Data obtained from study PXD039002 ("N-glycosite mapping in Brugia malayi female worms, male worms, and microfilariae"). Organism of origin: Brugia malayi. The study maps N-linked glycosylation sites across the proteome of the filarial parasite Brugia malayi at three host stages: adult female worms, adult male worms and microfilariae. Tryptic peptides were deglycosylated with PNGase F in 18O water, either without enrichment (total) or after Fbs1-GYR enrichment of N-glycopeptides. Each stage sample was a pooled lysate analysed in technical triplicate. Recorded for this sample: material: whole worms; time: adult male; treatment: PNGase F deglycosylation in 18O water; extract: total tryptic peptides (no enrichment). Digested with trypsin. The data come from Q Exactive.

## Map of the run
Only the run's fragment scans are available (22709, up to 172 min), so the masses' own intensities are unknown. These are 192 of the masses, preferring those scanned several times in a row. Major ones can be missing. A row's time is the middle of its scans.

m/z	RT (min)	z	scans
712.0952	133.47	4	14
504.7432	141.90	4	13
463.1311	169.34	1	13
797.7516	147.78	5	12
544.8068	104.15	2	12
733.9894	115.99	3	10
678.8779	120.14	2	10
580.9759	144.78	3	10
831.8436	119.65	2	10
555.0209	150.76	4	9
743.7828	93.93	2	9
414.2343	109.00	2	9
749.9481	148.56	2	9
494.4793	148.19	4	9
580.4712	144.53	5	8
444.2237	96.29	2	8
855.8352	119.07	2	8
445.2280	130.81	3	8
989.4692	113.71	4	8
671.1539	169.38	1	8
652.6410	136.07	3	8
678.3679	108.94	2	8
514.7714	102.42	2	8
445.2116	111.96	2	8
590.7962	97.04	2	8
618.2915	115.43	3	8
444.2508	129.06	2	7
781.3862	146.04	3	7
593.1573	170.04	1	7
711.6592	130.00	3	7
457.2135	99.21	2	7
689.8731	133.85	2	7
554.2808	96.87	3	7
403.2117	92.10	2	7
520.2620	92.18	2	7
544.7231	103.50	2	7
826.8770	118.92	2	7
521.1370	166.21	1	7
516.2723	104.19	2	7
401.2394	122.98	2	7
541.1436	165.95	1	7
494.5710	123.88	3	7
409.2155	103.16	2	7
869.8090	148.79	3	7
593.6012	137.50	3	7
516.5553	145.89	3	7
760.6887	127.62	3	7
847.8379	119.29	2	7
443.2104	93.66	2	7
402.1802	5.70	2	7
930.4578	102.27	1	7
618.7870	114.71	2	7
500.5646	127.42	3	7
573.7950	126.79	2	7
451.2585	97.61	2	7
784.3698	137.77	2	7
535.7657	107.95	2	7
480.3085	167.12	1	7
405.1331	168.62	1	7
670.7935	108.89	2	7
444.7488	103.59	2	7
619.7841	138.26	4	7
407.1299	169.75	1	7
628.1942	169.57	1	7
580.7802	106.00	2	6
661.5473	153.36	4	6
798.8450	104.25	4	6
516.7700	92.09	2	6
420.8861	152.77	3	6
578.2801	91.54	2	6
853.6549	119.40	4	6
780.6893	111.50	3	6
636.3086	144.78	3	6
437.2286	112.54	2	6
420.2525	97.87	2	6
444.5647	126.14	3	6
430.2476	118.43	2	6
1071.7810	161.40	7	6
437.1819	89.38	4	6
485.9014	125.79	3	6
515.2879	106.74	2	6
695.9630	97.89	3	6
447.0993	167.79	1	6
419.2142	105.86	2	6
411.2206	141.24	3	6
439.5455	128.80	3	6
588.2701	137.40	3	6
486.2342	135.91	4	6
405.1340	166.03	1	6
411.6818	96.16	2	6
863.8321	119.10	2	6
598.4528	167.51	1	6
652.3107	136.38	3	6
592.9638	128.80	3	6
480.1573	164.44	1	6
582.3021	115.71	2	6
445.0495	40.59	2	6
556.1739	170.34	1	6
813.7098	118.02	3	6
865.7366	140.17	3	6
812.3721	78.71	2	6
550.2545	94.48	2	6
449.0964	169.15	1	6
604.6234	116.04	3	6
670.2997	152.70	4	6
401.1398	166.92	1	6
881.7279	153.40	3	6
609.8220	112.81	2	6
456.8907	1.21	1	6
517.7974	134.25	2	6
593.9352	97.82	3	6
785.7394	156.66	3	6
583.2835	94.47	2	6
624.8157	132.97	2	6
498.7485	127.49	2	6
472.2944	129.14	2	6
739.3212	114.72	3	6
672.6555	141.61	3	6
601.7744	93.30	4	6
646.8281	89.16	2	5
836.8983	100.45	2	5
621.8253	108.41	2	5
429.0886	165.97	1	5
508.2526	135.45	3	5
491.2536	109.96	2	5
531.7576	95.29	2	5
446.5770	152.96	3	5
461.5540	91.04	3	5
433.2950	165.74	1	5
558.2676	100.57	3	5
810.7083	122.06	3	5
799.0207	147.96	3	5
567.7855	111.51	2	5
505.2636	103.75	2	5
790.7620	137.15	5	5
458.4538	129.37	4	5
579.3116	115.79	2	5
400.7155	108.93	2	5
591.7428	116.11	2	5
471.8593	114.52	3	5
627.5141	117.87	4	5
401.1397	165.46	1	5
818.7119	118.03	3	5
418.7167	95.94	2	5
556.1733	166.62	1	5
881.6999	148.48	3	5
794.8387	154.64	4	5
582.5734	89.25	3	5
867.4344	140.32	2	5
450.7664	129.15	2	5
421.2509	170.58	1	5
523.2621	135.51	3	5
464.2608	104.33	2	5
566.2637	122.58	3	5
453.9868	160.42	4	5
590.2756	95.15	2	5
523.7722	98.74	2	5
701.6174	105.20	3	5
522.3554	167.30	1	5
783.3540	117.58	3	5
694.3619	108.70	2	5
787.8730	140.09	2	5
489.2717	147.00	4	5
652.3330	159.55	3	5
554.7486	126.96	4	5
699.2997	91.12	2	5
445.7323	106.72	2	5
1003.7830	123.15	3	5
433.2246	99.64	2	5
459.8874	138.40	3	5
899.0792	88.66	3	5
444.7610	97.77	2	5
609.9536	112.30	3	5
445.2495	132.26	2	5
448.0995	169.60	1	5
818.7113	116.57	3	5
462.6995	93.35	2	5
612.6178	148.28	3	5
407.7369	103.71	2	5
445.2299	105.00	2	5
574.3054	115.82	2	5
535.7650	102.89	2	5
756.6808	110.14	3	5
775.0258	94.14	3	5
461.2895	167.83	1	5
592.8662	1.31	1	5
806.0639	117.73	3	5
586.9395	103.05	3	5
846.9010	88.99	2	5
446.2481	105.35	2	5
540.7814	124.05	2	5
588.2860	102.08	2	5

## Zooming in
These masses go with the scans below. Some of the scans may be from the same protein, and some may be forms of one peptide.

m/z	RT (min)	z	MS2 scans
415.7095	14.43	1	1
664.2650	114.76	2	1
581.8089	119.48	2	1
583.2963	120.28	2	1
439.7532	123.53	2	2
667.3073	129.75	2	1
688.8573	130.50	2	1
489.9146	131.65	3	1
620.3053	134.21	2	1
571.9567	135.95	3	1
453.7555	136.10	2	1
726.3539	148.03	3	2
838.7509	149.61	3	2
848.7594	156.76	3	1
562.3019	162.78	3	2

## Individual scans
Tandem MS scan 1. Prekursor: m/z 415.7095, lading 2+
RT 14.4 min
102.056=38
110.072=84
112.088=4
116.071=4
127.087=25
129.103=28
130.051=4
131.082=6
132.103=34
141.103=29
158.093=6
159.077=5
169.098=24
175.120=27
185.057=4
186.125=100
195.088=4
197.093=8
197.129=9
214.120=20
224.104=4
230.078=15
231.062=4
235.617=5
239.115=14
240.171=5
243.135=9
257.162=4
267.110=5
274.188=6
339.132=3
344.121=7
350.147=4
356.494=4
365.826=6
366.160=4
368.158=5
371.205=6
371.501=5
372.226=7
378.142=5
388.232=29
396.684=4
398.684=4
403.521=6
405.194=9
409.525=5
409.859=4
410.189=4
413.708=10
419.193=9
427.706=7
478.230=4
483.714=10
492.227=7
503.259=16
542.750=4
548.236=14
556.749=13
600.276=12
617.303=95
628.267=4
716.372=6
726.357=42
First choice: NVNDNVR [0.99]
From: Vitellogenin domain-containing protein (Bm14109, A0A4E9FEZ1)
Fragment annotation: y1 at 175.120 | y2 at 274.188 | y3 at 388.232 | y4 at 503.259 | y5 at 617.303 | y6 at 716.372 | b2 at 214.120 | y1-NH3 at 158.093 | y2-NH3 at 257.162 | y3-NH3 at 371.205 | y5-NH3 at 600.276 | b2-NH3 at 197.093 | a2 at 186.125 | NDN internal at 344.121 | immonium R-NH3 at 112.088

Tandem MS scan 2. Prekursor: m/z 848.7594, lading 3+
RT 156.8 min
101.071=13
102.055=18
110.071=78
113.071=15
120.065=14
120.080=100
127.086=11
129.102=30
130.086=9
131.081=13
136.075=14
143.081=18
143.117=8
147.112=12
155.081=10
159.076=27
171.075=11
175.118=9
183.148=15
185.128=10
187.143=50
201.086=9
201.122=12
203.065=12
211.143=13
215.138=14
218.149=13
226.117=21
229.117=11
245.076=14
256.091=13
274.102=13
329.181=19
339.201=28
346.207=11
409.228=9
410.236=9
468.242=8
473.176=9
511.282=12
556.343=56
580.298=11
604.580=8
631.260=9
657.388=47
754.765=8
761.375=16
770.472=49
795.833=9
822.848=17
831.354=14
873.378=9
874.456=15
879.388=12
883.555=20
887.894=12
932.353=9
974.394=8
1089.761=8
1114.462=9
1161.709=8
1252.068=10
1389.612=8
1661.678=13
First choice: TIDGYHWEGSISDEALITPLQAK [0.90]
From: Vitellogenin domain-containing protein (Bm14109, A0A4E9FEZ1)
Fragment annotation: y1 at 147.112 | y2 at 218.149 | y3 at 346.207 | y5 at 556.343 | y6 at 657.388 | y7 at 770.472 | y8 at 883.555 | b2 at 215.138 | b7 at 873.378 | b14^2+ at 795.833 | b15^2+ at 831.354 | b16^2+ at 887.894 | y1-H2O at 129.102 | y1-NH3 at 130.086 | y2-NH3 at 201.122 | y3-NH3 at 329.181 | a2 at 187.143 | PL-CO internal at 183.148 | AL internal at 185.128 | EA internal at 201.086 | SD internal at 203.065 | PL internal at 211.143 | ID internal at 229.117 | DE internal at 245.076 | EGS-H2O internal at 256.091 | EGS internal at 274.102 | PLQ internal at 339.201 | PLQA internal at 410.236 | DGYH internal at 473.176 | immonium Q at 101.071 | immonium E at 102.055 | immonium H at 110.071 | immonium Y at 136.075

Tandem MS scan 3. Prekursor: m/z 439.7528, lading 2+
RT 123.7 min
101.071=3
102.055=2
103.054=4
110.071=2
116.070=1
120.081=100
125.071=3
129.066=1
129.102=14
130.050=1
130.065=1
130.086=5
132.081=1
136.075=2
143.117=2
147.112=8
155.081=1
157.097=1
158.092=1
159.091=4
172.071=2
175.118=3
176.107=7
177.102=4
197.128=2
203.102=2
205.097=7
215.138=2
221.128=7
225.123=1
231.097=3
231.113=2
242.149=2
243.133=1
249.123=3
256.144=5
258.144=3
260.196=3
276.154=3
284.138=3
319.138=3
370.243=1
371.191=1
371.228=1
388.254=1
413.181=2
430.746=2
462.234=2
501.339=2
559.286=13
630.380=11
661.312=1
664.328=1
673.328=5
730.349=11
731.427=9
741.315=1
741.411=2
First choice: FTEIQLK [0.99]
From: Vitellogenin domain-containing protein (Bm14109, A0A4E9FEZ1)
Fragment annotation: y1 at 147.112 | y2 at 260.196 | y3 at 388.254 | y4 at 501.339 | y5 at 630.380 | y6 at 731.427 | b2 at 249.123 | y1-H2O at 129.102 | y1-NH3 at 130.086 | y3-H2O at 370.243 | y3-NH3 at 371.228 | b2-H2O at 231.113 | a2 at 221.128 | prec-H2O^2+ at 430.746 | TE-CO internal at 203.102 | EI-CO internal at 215.138 | EI-H2O internal at 225.123 | TE internal at 231.097 | IQ internal at 242.149 | EI internal at 243.133 | EIQ internal at 371.191 | immonium Q at 101.071 | immonium E at 102.055 | immonium F at 120.081
Likely interfering peptide: FGNPWEK [z=2] - b2 at 205.097 | y2 at 276.154 | b3 at 319.138 | y3 at 462.234 | y4 at 559.286 | y5 at 673.328 | y6 at 730.349

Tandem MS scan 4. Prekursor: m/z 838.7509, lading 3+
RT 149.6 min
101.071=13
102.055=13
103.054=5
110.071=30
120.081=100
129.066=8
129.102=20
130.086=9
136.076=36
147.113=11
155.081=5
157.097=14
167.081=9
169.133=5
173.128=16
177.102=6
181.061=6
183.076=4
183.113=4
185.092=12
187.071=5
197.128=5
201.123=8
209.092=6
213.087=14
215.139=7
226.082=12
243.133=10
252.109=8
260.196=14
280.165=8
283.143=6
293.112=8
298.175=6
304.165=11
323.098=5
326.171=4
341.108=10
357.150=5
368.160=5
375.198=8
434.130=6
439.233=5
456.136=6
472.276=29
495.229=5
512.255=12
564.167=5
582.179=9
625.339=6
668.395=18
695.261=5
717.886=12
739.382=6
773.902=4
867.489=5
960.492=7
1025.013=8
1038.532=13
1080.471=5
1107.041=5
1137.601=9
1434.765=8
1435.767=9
First choice: VGFYENNQQPSIVGELNLHNNK [0.90]
From: Vitellogenin domain-containing protein (Bm14109, A0A4E9FEZ1)
Fragment annotation: y1 at 147.113 | y3 at 375.198 | y4 at 512.255 | y5 at 625.339 | y6 at 739.382 | y9 at 1038.532 | y10 at 1137.601 | y13 at 1434.765 | y13^2+ at 717.886 | b2 at 157.097 | b3 at 304.165 | b9 at 1080.471 | y1-NH3 at 130.086 | y4-NH3 at 495.229 | a2 at 129.102 | PS-H2O internal at 167.081 | SI-CO internal at 173.128 | SI-H2O internal at 183.113 | PS internal at 185.092 | GE internal at 187.071 | SI internal at 201.123 | EL-CO internal at 215.139 | EL internal at 243.133 | HN internal at 252.109 | PSI-H2O internal at 280.165 | YE internal at 293.112 | PSI internal at 298.175 | NNQ internal at 357.150 | GFY internal at 368.160 | immonium Q at 101.071 | immonium E at 102.055 | immonium H at 110.071 | immonium F at 120.081 | immonium Y at 136.076 | y13 isotope at 1435.767

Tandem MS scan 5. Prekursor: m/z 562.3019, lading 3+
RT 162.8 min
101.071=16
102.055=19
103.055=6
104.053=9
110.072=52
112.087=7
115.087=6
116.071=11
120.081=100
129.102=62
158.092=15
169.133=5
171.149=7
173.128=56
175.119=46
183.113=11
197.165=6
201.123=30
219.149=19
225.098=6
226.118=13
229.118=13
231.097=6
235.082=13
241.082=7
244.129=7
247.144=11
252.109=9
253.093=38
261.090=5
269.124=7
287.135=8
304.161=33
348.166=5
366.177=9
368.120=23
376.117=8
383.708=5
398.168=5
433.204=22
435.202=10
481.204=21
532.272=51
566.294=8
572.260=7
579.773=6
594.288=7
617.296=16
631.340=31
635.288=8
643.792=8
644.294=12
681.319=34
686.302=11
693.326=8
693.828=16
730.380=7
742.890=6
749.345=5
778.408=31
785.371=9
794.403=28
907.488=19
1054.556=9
First choice: SIIDHDIIFVVEER [0.99]
From: Vitellogenin domain-containing protein (Bm14109, A0A4E9FEZ1)
Fragment annotation: y1 at 175.119 | y2 at 304.161 | y3 at 433.204 | y4 at 532.272 | y5 at 631.340 | y6 at 778.408 | y12^2+ at 742.890 | b2 at 201.123 | b5 at 566.294 | b6 at 681.319 | b7 at 794.403 | b8 at 907.488 | b9 at 1054.556 | y1-NH3 at 158.092 | y2-NH3 at 287.135 | b2-H2O at 183.113 | a2 at 173.128 | FV-CO internal at 219.149 | DH-CO internal at 225.098 | ID internal at 229.118 | FV internal at 247.144 | DH internal at 253.093 | IDH internal at 366.177 | DHD internal at 368.120 | IDHD internal at 481.204 | immonium E at 102.055 | immonium H at 110.072 | immonium R-NH3 at 112.087 | immonium F at 120.081
Likely interfering peptide: KLMEDLQVEEDKVNHMER [z=4] - y3 at 435.202 | y4 at 572.260 | b5 at 617.296 | y5 at 686.302 | b6 at 730.380 | y6 at 785.371

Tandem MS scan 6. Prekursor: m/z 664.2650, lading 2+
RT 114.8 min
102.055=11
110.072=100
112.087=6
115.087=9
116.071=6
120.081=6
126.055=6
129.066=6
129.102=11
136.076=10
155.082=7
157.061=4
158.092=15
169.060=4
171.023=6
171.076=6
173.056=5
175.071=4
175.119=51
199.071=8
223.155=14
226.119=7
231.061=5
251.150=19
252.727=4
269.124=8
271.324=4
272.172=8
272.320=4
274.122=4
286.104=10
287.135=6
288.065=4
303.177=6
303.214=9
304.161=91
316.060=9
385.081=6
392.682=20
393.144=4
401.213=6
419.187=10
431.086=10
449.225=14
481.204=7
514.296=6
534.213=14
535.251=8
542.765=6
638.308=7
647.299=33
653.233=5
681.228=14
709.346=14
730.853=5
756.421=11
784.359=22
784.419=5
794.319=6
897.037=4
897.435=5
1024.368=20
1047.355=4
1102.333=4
First choice: C[+39.9949]DGDLHLDDER [0.75]
From: Vitellogenin domain-containing protein (Bm14109, A0A4E9FEZ1), if the peptide is right
Fragment annotation: y1 at 175.119 | y2 at 304.161 | y3 at 419.187 | y4 at 534.213 | y5 at 647.299 | y6 at 784.359 | y6^2+ at 392.682 | y7 at 897.435 | y7^2+ at 449.225 | y9^2+ at 535.251 | b3 at 316.060 | b4 at 431.086 | b6 at 681.228 | b7 at 794.319 | b9 at 1024.368 | y1-NH3 at 158.092 | y2-NH3 at 287.135 | a3 at 288.065 | a6 at 653.233 | DG internal at 173.056 | LH-CO internal at 223.155 | DD internal at 231.061 | LH internal at 251.150 | HLDD internal at 481.204 | immonium E at 102.055 | immonium H at 110.072 | immonium R-NH3 at 112.087

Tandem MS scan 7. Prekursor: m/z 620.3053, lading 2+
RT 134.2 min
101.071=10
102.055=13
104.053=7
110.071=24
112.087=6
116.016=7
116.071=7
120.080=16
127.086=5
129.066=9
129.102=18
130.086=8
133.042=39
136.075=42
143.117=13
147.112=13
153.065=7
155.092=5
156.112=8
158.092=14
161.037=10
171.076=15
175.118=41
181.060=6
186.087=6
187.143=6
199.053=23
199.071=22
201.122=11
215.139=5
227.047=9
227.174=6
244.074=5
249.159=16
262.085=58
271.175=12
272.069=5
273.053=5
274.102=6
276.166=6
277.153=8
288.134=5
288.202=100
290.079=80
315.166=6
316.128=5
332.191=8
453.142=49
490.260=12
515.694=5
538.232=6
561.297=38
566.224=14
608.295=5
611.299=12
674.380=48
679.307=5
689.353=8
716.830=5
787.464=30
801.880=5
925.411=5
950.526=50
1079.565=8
First choice: C[+57.0215]EYLLASDLR [0.99]
From: Vitellogenin domain-containing protein (Bm14109, A0A4E9FEZ1)
Fragment annotation: y1 at 175.118 | y2 at 288.202 | y4 at 490.260 | y5 at 561.297 | y6 at 674.380 | y7 at 787.464 | y8 at 950.526 | y9 at 1079.565 | b2 at 290.079 | b3 at 453.142 | b4 at 566.224 | b5 at 679.307 | y1-NH3 at 158.092 | y2-NH3 at 271.175 | b2-H2O at 272.069 | a1 at 133.042 | a2 at 262.085 | a4 at 538.232 | prec-H2O^2+ at 611.299 | LL internal at 227.174 | YL-CO internal at 249.159 | ASD internal at 274.102 | YL internal at 277.153 | immonium E at 102.055 | immonium R-NH3 at 112.087 | immonium Y at 136.075

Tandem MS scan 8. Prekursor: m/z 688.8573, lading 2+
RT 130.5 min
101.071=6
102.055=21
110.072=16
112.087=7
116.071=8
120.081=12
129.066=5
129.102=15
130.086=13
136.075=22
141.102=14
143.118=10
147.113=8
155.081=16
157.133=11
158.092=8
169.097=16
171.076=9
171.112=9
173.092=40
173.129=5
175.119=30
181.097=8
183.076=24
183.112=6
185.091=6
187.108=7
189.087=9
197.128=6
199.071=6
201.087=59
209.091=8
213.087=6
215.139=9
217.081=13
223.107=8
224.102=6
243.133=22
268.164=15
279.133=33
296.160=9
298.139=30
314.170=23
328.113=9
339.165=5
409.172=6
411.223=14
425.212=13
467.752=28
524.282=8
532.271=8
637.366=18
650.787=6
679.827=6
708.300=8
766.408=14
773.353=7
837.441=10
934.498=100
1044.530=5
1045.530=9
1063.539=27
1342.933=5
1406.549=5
First choice: EAIEPAELVSYR [0.99]
From: Vitellogenin domain-containing protein (Bm14109, A0A4E9FEZ1)
Fragment annotation: y1 at 175.119 | y3 at 425.212 | y4 at 524.282 | y5 at 637.366 | y6 at 766.408 | y7 at 837.441 | y8 at 934.498 | y8^2+ at 467.752 | y9 at 1063.539 | y9^2+ at 532.271 | b2 at 201.087 | b3 at 314.170 | y1-NH3 at 158.092 | y9-H2O at 1045.530 | b2-H2O at 183.076 | b3-H2O at 296.160 | a1 at 102.055 | a2 at 173.092 | PA-CO internal at 141.102 | PA internal at 169.097 | VS internal at 187.108 | IE-CO internal at 215.139 | IE internal at 243.133 | EPA internal at 298.139 | AIEP internal at 411.223 | immonium R-NH3 at 112.087 | immonium Y at 136.075

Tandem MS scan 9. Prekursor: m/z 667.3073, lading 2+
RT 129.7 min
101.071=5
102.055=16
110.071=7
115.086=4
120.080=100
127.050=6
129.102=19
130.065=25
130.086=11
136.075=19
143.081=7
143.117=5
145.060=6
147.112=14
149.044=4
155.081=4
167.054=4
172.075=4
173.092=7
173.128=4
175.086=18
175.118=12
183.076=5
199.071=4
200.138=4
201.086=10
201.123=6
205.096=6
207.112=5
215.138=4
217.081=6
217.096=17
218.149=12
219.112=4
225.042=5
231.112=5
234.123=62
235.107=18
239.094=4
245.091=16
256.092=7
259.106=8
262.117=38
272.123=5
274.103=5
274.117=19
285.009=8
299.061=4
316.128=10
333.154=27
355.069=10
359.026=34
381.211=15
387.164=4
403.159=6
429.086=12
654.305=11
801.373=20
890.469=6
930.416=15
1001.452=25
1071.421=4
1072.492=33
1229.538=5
First choice: NFAAEFGSEYAK [0.99]
From: Vitellogenin domain-containing protein (Bm14109, A0A4E9FEZ1)
Fragment annotation: y1 at 147.112 | y2 at 218.149 | y3 at 381.211 | y6 at 654.305 | y7 at 801.373 | y8 at 930.416 | y9 at 1001.452 | y10 at 1072.492 | b2 at 262.117 | b3 at 333.154 | y1-H2O at 129.102 | y1-NH3 at 130.086 | y2-H2O at 200.138 | y2-NH3 at 201.123 | b2-NH3 at 245.091 | b3-NH3 at 316.128 | b4-NH3 at 387.164 | a2 at 234.123 | AA-CO internal at 115.086 | GS-H2O internal at 127.050 | AA internal at 143.081 | GS internal at 145.060 | AE-CO internal at 173.092 | AE-H2O internal at 183.076 | SE-H2O internal at 199.071 | AE internal at 201.086 | FG internal at 205.096 | YA-CO internal at 207.112 | SE internal at 217.081 | FA internal at 219.112 | YA internal at 235.107 | GSE-H2O internal at 256.092 | AAE internal at 272.123 | GSE internal at 274.103 | immonium E at 102.055 | immonium F at 120.080 | immonium Y at 136.075

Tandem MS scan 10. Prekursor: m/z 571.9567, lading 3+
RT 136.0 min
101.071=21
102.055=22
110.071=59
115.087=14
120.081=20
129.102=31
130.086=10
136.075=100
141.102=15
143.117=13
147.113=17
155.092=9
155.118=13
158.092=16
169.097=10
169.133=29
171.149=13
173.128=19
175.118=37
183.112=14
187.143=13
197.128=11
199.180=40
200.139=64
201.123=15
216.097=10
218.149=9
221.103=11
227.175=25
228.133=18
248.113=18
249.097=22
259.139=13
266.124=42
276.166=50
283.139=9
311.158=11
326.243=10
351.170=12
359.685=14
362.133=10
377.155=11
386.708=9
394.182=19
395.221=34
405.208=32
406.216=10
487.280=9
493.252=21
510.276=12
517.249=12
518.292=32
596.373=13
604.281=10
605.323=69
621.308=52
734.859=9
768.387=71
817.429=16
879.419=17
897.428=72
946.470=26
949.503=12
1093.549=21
First choice: NLQHQPVEYSLETR [0.99]
From: Vitellogenin domain-containing protein (Bm14109, A0A4E9FEZ1)
Fragment annotation: y1 at 175.118 | y2 at 276.166 | y3 at 405.208 | y4 at 518.292 | y5 at 605.323 | y6 at 768.387 | y7 at 897.428 | y9 at 1093.549 | b2 at 228.133 | b4 at 493.252 | b5 at 621.308 | b5^2+ at 311.158 | b6^2+ at 359.685 | b7 at 817.429 | b8 at 946.470 | y1-NH3 at 158.092 | y2-NH3 at 259.139 | y7-H2O at 879.419 | y12-H2O^2+ at 734.859 | b5-NH3 at 604.281 | b6-NH3^2+ at 351.170 | a2 at 200.139 | PV-CO internal at 169.133 | SL-CO internal at 173.128 | SL-H2O internal at 183.112 | PV internal at 197.128 | SL internal at 201.123 | QH internal at 266.124 | QHQ internal at 394.182 | immonium Q at 101.071 | immonium E at 102.055 | immonium H at 110.071 | immonium Y at 136.075

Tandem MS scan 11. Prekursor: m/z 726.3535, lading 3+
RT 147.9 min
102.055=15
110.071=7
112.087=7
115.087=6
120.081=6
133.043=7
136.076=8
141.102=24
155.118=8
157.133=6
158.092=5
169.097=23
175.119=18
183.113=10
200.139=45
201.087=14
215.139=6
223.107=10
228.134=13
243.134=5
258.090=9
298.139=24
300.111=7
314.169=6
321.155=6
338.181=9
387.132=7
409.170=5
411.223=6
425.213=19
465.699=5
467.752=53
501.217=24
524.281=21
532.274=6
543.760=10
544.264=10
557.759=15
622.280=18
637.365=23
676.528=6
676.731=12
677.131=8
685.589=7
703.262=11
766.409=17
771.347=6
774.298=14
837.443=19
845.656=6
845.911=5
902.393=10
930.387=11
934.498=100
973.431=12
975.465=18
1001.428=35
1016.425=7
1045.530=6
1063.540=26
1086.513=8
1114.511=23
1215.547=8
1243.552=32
Relative to scan 8, the neutral mass is about 800.34 Da heavier. The peaks in common include that scan's y4, y5, y6, y7, y8, y8^2+, y9 and y9^2+. Moved by the same mass: scan 8's b2 to 1001.428 (b8 here), b3 to 1114.511 (b9 here).
First choice: NIC[+57.0215]RPC[+57.0215]EAIEPAELVSYR [0.99]
From: Vitellogenin domain-containing protein (Bm14109, A0A4E9FEZ1)
Fragment annotation: y1 at 175.119 | y2 at 338.181 | y3 at 425.213 | y4 at 524.281 | y5 at 637.365 | y6 at 766.409 | y7 at 837.443 | y8 at 934.498 | y8^2+ at 467.752 | y9 at 1063.540 | y9^2+ at 532.274 | y16^2+ at 975.465 | b2 at 228.134 | b4 at 544.264 | b7 at 930.387 | b7^2+ at 465.699 | b8 at 1001.428 | b8^2+ at 501.217 | b9 at 1114.511 | b9^2+ at 557.759 | b10 at 1243.552 | b10^2+ at 622.280 | y1-NH3 at 158.092 | y2-NH3 at 321.155 | y9-H2O at 1045.530 | a2 at 200.139 | a7 at 902.393 | a8 at 973.431 | a9 at 1086.513 | PA-CO internal at 141.102 | PA internal at 169.097 | EA internal at 201.087 | IE-CO internal at 215.139 | IE internal at 243.134 | PC[+57.0215] internal at 258.090 | EPA internal at 298.139 | EAI internal at 314.169 | PC[+57.0215]E internal at 387.132 | AIEP internal at 411.223 | immonium E at 102.055 | immonium R-NH3 at 112.087 | immonium C(cam) at 133.043 | immonium Y at 136.076

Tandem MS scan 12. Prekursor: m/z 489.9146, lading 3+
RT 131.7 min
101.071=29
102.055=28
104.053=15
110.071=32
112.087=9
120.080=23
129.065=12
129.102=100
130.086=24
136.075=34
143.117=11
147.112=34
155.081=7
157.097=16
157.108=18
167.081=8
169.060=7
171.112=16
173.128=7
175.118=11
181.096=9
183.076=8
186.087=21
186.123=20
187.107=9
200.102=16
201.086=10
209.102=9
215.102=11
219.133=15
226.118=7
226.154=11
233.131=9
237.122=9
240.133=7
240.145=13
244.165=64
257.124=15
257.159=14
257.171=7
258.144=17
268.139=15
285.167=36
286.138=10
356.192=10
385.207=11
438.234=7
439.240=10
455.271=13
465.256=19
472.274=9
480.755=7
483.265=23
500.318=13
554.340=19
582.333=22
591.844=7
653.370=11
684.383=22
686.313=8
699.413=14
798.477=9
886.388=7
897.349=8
First choice: RQPTVAEM[+15.9949]TYQK [0.99]
From: Vitellogenin domain-containing protein (Bm14109, A0A4E9FEZ1)
Fragment annotation: y1 at 147.112 | y3 at 438.234 | y5 at 686.313 | y7 at 886.388 | b2 at 285.167 | b4 at 483.265 | b5 at 582.333 | b6 at 653.370 | y1-H2O at 129.102 | y1-NH3 at 130.086 | y2-H2O at 257.159 | y2-NH3 at 258.144 | b2-NH3 at 268.139 | b4-H2O at 465.256 | b4-H2O^2+ at 233.131 | a2 at 257.171 | a4 at 455.271 | a5 at 554.340 | immonium Q at 101.071 | immonium E at 102.055 | immonium M at 104.053 | immonium R-NH3 at 112.087 | immonium Y at 136.075
Likely interfering peptide: VGQAVDVVAQAGKPK [z=3] - b2 at 157.097 | y2 at 244.165 | b4 at 356.192 | y5 at 500.318 | y7 at 699.413 | y8 at 798.477

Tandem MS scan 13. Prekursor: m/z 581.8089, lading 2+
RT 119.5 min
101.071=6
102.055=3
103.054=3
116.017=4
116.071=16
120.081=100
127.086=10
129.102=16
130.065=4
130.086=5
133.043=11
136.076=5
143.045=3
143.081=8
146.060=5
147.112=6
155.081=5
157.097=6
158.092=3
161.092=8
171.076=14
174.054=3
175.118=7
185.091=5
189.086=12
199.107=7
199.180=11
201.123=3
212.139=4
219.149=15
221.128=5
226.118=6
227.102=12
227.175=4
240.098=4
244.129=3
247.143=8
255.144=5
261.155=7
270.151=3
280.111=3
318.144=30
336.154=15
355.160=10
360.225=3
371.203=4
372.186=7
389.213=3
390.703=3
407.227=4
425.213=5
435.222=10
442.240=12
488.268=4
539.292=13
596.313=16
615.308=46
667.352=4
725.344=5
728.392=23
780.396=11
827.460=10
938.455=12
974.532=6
First choice: STFVLPEQNK [0.99]
From: Vitellogenin domain-containing protein (Bm14109, A0A4E9FEZ1)
Fragment annotation: y1 at 147.112 | y2 at 261.155 | y3 at 389.213 | y5 at 615.308 | y6 at 728.392 | y7 at 827.460 | y8 at 974.532 | b2 at 189.086 | b3 at 336.154 | b4 at 435.222 | y1-H2O at 129.102 | y1-NH3 at 130.086 | y2-NH3 at 244.129 | y3-H2O at 371.203 | y3-NH3 at 372.186 | b2-H2O at 171.076 | b3-H2O at 318.144 | a2 at 161.092 | a4 at 407.227 | PE-CO internal at 199.107 | FV-CO internal at 219.149 | PE internal at 227.102 | FV internal at 247.143 | PEQ internal at 355.160 | FVL internal at 360.225 | immonium Q at 101.071 | immonium E at 102.055 | immonium F at 120.081

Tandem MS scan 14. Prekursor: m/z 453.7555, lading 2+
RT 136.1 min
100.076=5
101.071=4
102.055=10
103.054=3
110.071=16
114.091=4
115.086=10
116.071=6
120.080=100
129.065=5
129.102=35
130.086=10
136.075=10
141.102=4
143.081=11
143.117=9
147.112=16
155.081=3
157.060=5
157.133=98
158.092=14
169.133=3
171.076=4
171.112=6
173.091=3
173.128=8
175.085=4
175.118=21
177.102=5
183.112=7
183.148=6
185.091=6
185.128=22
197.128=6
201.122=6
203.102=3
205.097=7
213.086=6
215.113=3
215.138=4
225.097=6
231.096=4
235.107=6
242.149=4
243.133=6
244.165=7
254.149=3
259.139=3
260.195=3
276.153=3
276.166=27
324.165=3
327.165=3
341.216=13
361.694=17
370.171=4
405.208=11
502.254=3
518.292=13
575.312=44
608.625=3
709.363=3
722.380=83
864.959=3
First choice: AIFGLETR [0.99]
From: Vitellogenin domain-containing protein (Bm14109, A0A4E9FEZ1)
Fragment annotation: y1 at 175.118 | y2 at 276.166 | y3 at 405.208 | y4 at 518.292 | y5 at 575.312 | y6 at 722.380 | y6^2+ at 361.694 | b2 at 185.128 | y1-NH3 at 158.092 | y2-NH3 at 259.139 | a2 at 157.133 | GL-CO internal at 143.117 | GL internal at 171.112 | FG-CO internal at 177.102 | ET-CO internal at 203.102 | FG internal at 205.097 | ET-H2O internal at 213.086 | LE-CO internal at 215.138 | ET internal at 231.096 | LE internal at 243.133 | immonium E at 102.055 | immonium F at 120.080

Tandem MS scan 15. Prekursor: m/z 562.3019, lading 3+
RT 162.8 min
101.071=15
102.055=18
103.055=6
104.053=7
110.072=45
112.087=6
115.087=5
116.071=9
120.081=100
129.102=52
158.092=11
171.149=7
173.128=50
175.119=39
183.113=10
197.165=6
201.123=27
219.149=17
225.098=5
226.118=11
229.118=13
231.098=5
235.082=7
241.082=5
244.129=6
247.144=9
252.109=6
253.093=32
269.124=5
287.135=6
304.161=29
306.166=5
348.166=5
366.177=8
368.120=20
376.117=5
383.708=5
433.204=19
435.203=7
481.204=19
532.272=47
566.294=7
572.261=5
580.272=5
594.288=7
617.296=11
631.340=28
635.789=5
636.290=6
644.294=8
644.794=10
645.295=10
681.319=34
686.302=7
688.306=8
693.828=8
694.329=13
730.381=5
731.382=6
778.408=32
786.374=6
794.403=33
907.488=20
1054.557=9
The same precursor as scan 5 and at about the same time. Shared peaks include scan 5's b8, b9, y1, y2, y3, y4, y5 and y6.
First choice: SIIDHDIIFVVEER [0.99]
From: Vitellogenin domain-containing protein (Bm14109, A0A4E9FEZ1)
Fragment annotation: y1 at 175.119 | y2 at 304.161 | y3 at 433.204 | y4 at 532.272 | y5 at 631.340 | y6 at 778.408 | b2 at 201.123 | b5 at 566.294 | b6 at 681.319 | b7 at 794.403 | b8 at 907.488 | b9 at 1054.557 | y1-NH3 at 158.092 | y2-NH3 at 287.135 | b2-H2O at 183.113 | a2 at 173.128 | FV-CO internal at 219.149 | DH-CO internal at 225.098 | ID internal at 229.118 | FV internal at 247.144 | DH internal at 253.093 | IDH internal at 366.177 | DHD internal at 368.120 | IDHD internal at 481.204 | immonium E at 102.055 | immonium H at 110.072 | immonium R-NH3 at 112.087 | immonium F at 120.081
Likely interfering peptide: KLMEDLQVEEDKVNHMER [z=4] - y3 at 435.203 | y4 at 572.261 | b5 at 617.296 | y5 at 686.302 | b6 at 730.381

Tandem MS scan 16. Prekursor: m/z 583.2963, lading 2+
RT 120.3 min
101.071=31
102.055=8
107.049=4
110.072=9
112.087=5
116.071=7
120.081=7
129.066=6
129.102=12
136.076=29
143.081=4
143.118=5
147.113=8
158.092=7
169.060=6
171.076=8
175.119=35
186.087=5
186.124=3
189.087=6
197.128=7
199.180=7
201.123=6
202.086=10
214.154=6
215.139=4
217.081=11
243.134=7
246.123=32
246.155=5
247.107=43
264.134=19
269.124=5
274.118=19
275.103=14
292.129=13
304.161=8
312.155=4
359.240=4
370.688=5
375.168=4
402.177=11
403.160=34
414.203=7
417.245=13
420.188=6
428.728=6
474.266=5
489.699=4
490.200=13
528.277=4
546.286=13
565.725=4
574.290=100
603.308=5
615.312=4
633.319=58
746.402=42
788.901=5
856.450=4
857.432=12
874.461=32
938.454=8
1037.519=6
First choice: QYQLSELER [0.99]
From: Vitellogenin domain-containing protein (Bm14109, A0A4E9FEZ1)
Fragment annotation: y1 at 175.119 | y2 at 304.161 | y3 at 417.245 | y4 at 546.286 | y5 at 633.319 | y6 at 746.402 | y7 at 874.461 | y8 at 1037.519 | b2 at 292.129 | b3 at 420.188 | y1-NH3 at 158.092 | y4-H2O at 528.277 | y5-H2O at 615.312 | y7-H2O at 856.450 | y7-NH3 at 857.432 | y7-H2O^2+ at 428.728 | b2-H2O at 274.118 | b2-NH3 at 275.103 | b3-H2O at 402.177 | b3-NH3 at 403.160 | a1 at 101.071 | a2 at 264.134 | prec-H2O^2+ at 574.290 | SE-CO internal at 189.087 | LS internal at 201.123 | EL-CO internal at 215.139 | SE internal at 217.081 | EL internal at 243.134 | immonium E at 102.055 | immonium R-NH3 at 112.087 | immonium Y at 136.076

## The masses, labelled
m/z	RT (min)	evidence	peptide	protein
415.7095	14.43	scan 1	NVNDNVR	Vitellogenin domain-containing protein (A0A4E9FEZ1)
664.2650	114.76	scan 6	C[+39.9949]DGDLHLDDER (uncertain)	Vitellogenin domain-containing protein (A0A4E9FEZ1), if the peptide is right
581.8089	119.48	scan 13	STFVLPEQNK	Vitellogenin domain-containing protein (A0A4E9FEZ1)
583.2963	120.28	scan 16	QYQLSELER	Vitellogenin domain-containing protein (A0A4E9FEZ1)
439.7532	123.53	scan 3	FTEIQLK	Vitellogenin domain-containing protein (A0A4E9FEZ1)
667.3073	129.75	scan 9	NFAAEFGSEYAK	Vitellogenin domain-containing protein (A0A4E9FEZ1)
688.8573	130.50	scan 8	EAIEPAELVSYR	Vitellogenin domain-containing protein (A0A4E9FEZ1)
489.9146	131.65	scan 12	RQPTVAEM[+15.9949]TYQK	Vitellogenin domain-containing protein (A0A4E9FEZ1)
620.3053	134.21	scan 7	C[+57.0215]EYLLASDLR	Vitellogenin domain-containing protein (A0A4E9FEZ1)
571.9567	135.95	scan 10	NLQHQPVEYSLETR	Vitellogenin domain-containing protein (A0A4E9FEZ1)
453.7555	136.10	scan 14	AIFGLETR	Vitellogenin domain-containing protein (A0A4E9FEZ1)
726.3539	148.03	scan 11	NIC[+57.0215]RPC[+57.0215]EAIEPAELVSYR	Vitellogenin domain-containing protein (A0A4E9FEZ1)
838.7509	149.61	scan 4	VGFYENNQQPSIVGELNLHNNK	Vitellogenin domain-containing protein (A0A4E9FEZ1)
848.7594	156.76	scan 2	TIDGYHWEGSISDEALITPLQAK	Vitellogenin domain-containing protein (A0A4E9FEZ1)
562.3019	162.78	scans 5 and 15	SIIDHDIIFVVEER	Vitellogenin domain-containing protein (A0A4E9FEZ1)

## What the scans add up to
- Scans 1, 2, 3, 4, 5, 7, 8, 9, 10, 11, 12, 13, 14, 15 and 16: 14 peptides of Vitellogenin domain-containing protein (Bm14109, A0A4E9FEZ1). These scans cover residues 1951-1985, 2025-2034, 2043-2049, 2085-2106, 2112-2118, 2138-2159, 2284-2295, 2423-2431, 2620-2629, 2861-2874 and 3091-3108 of its 3125 residues. Scan 6 may belong here too.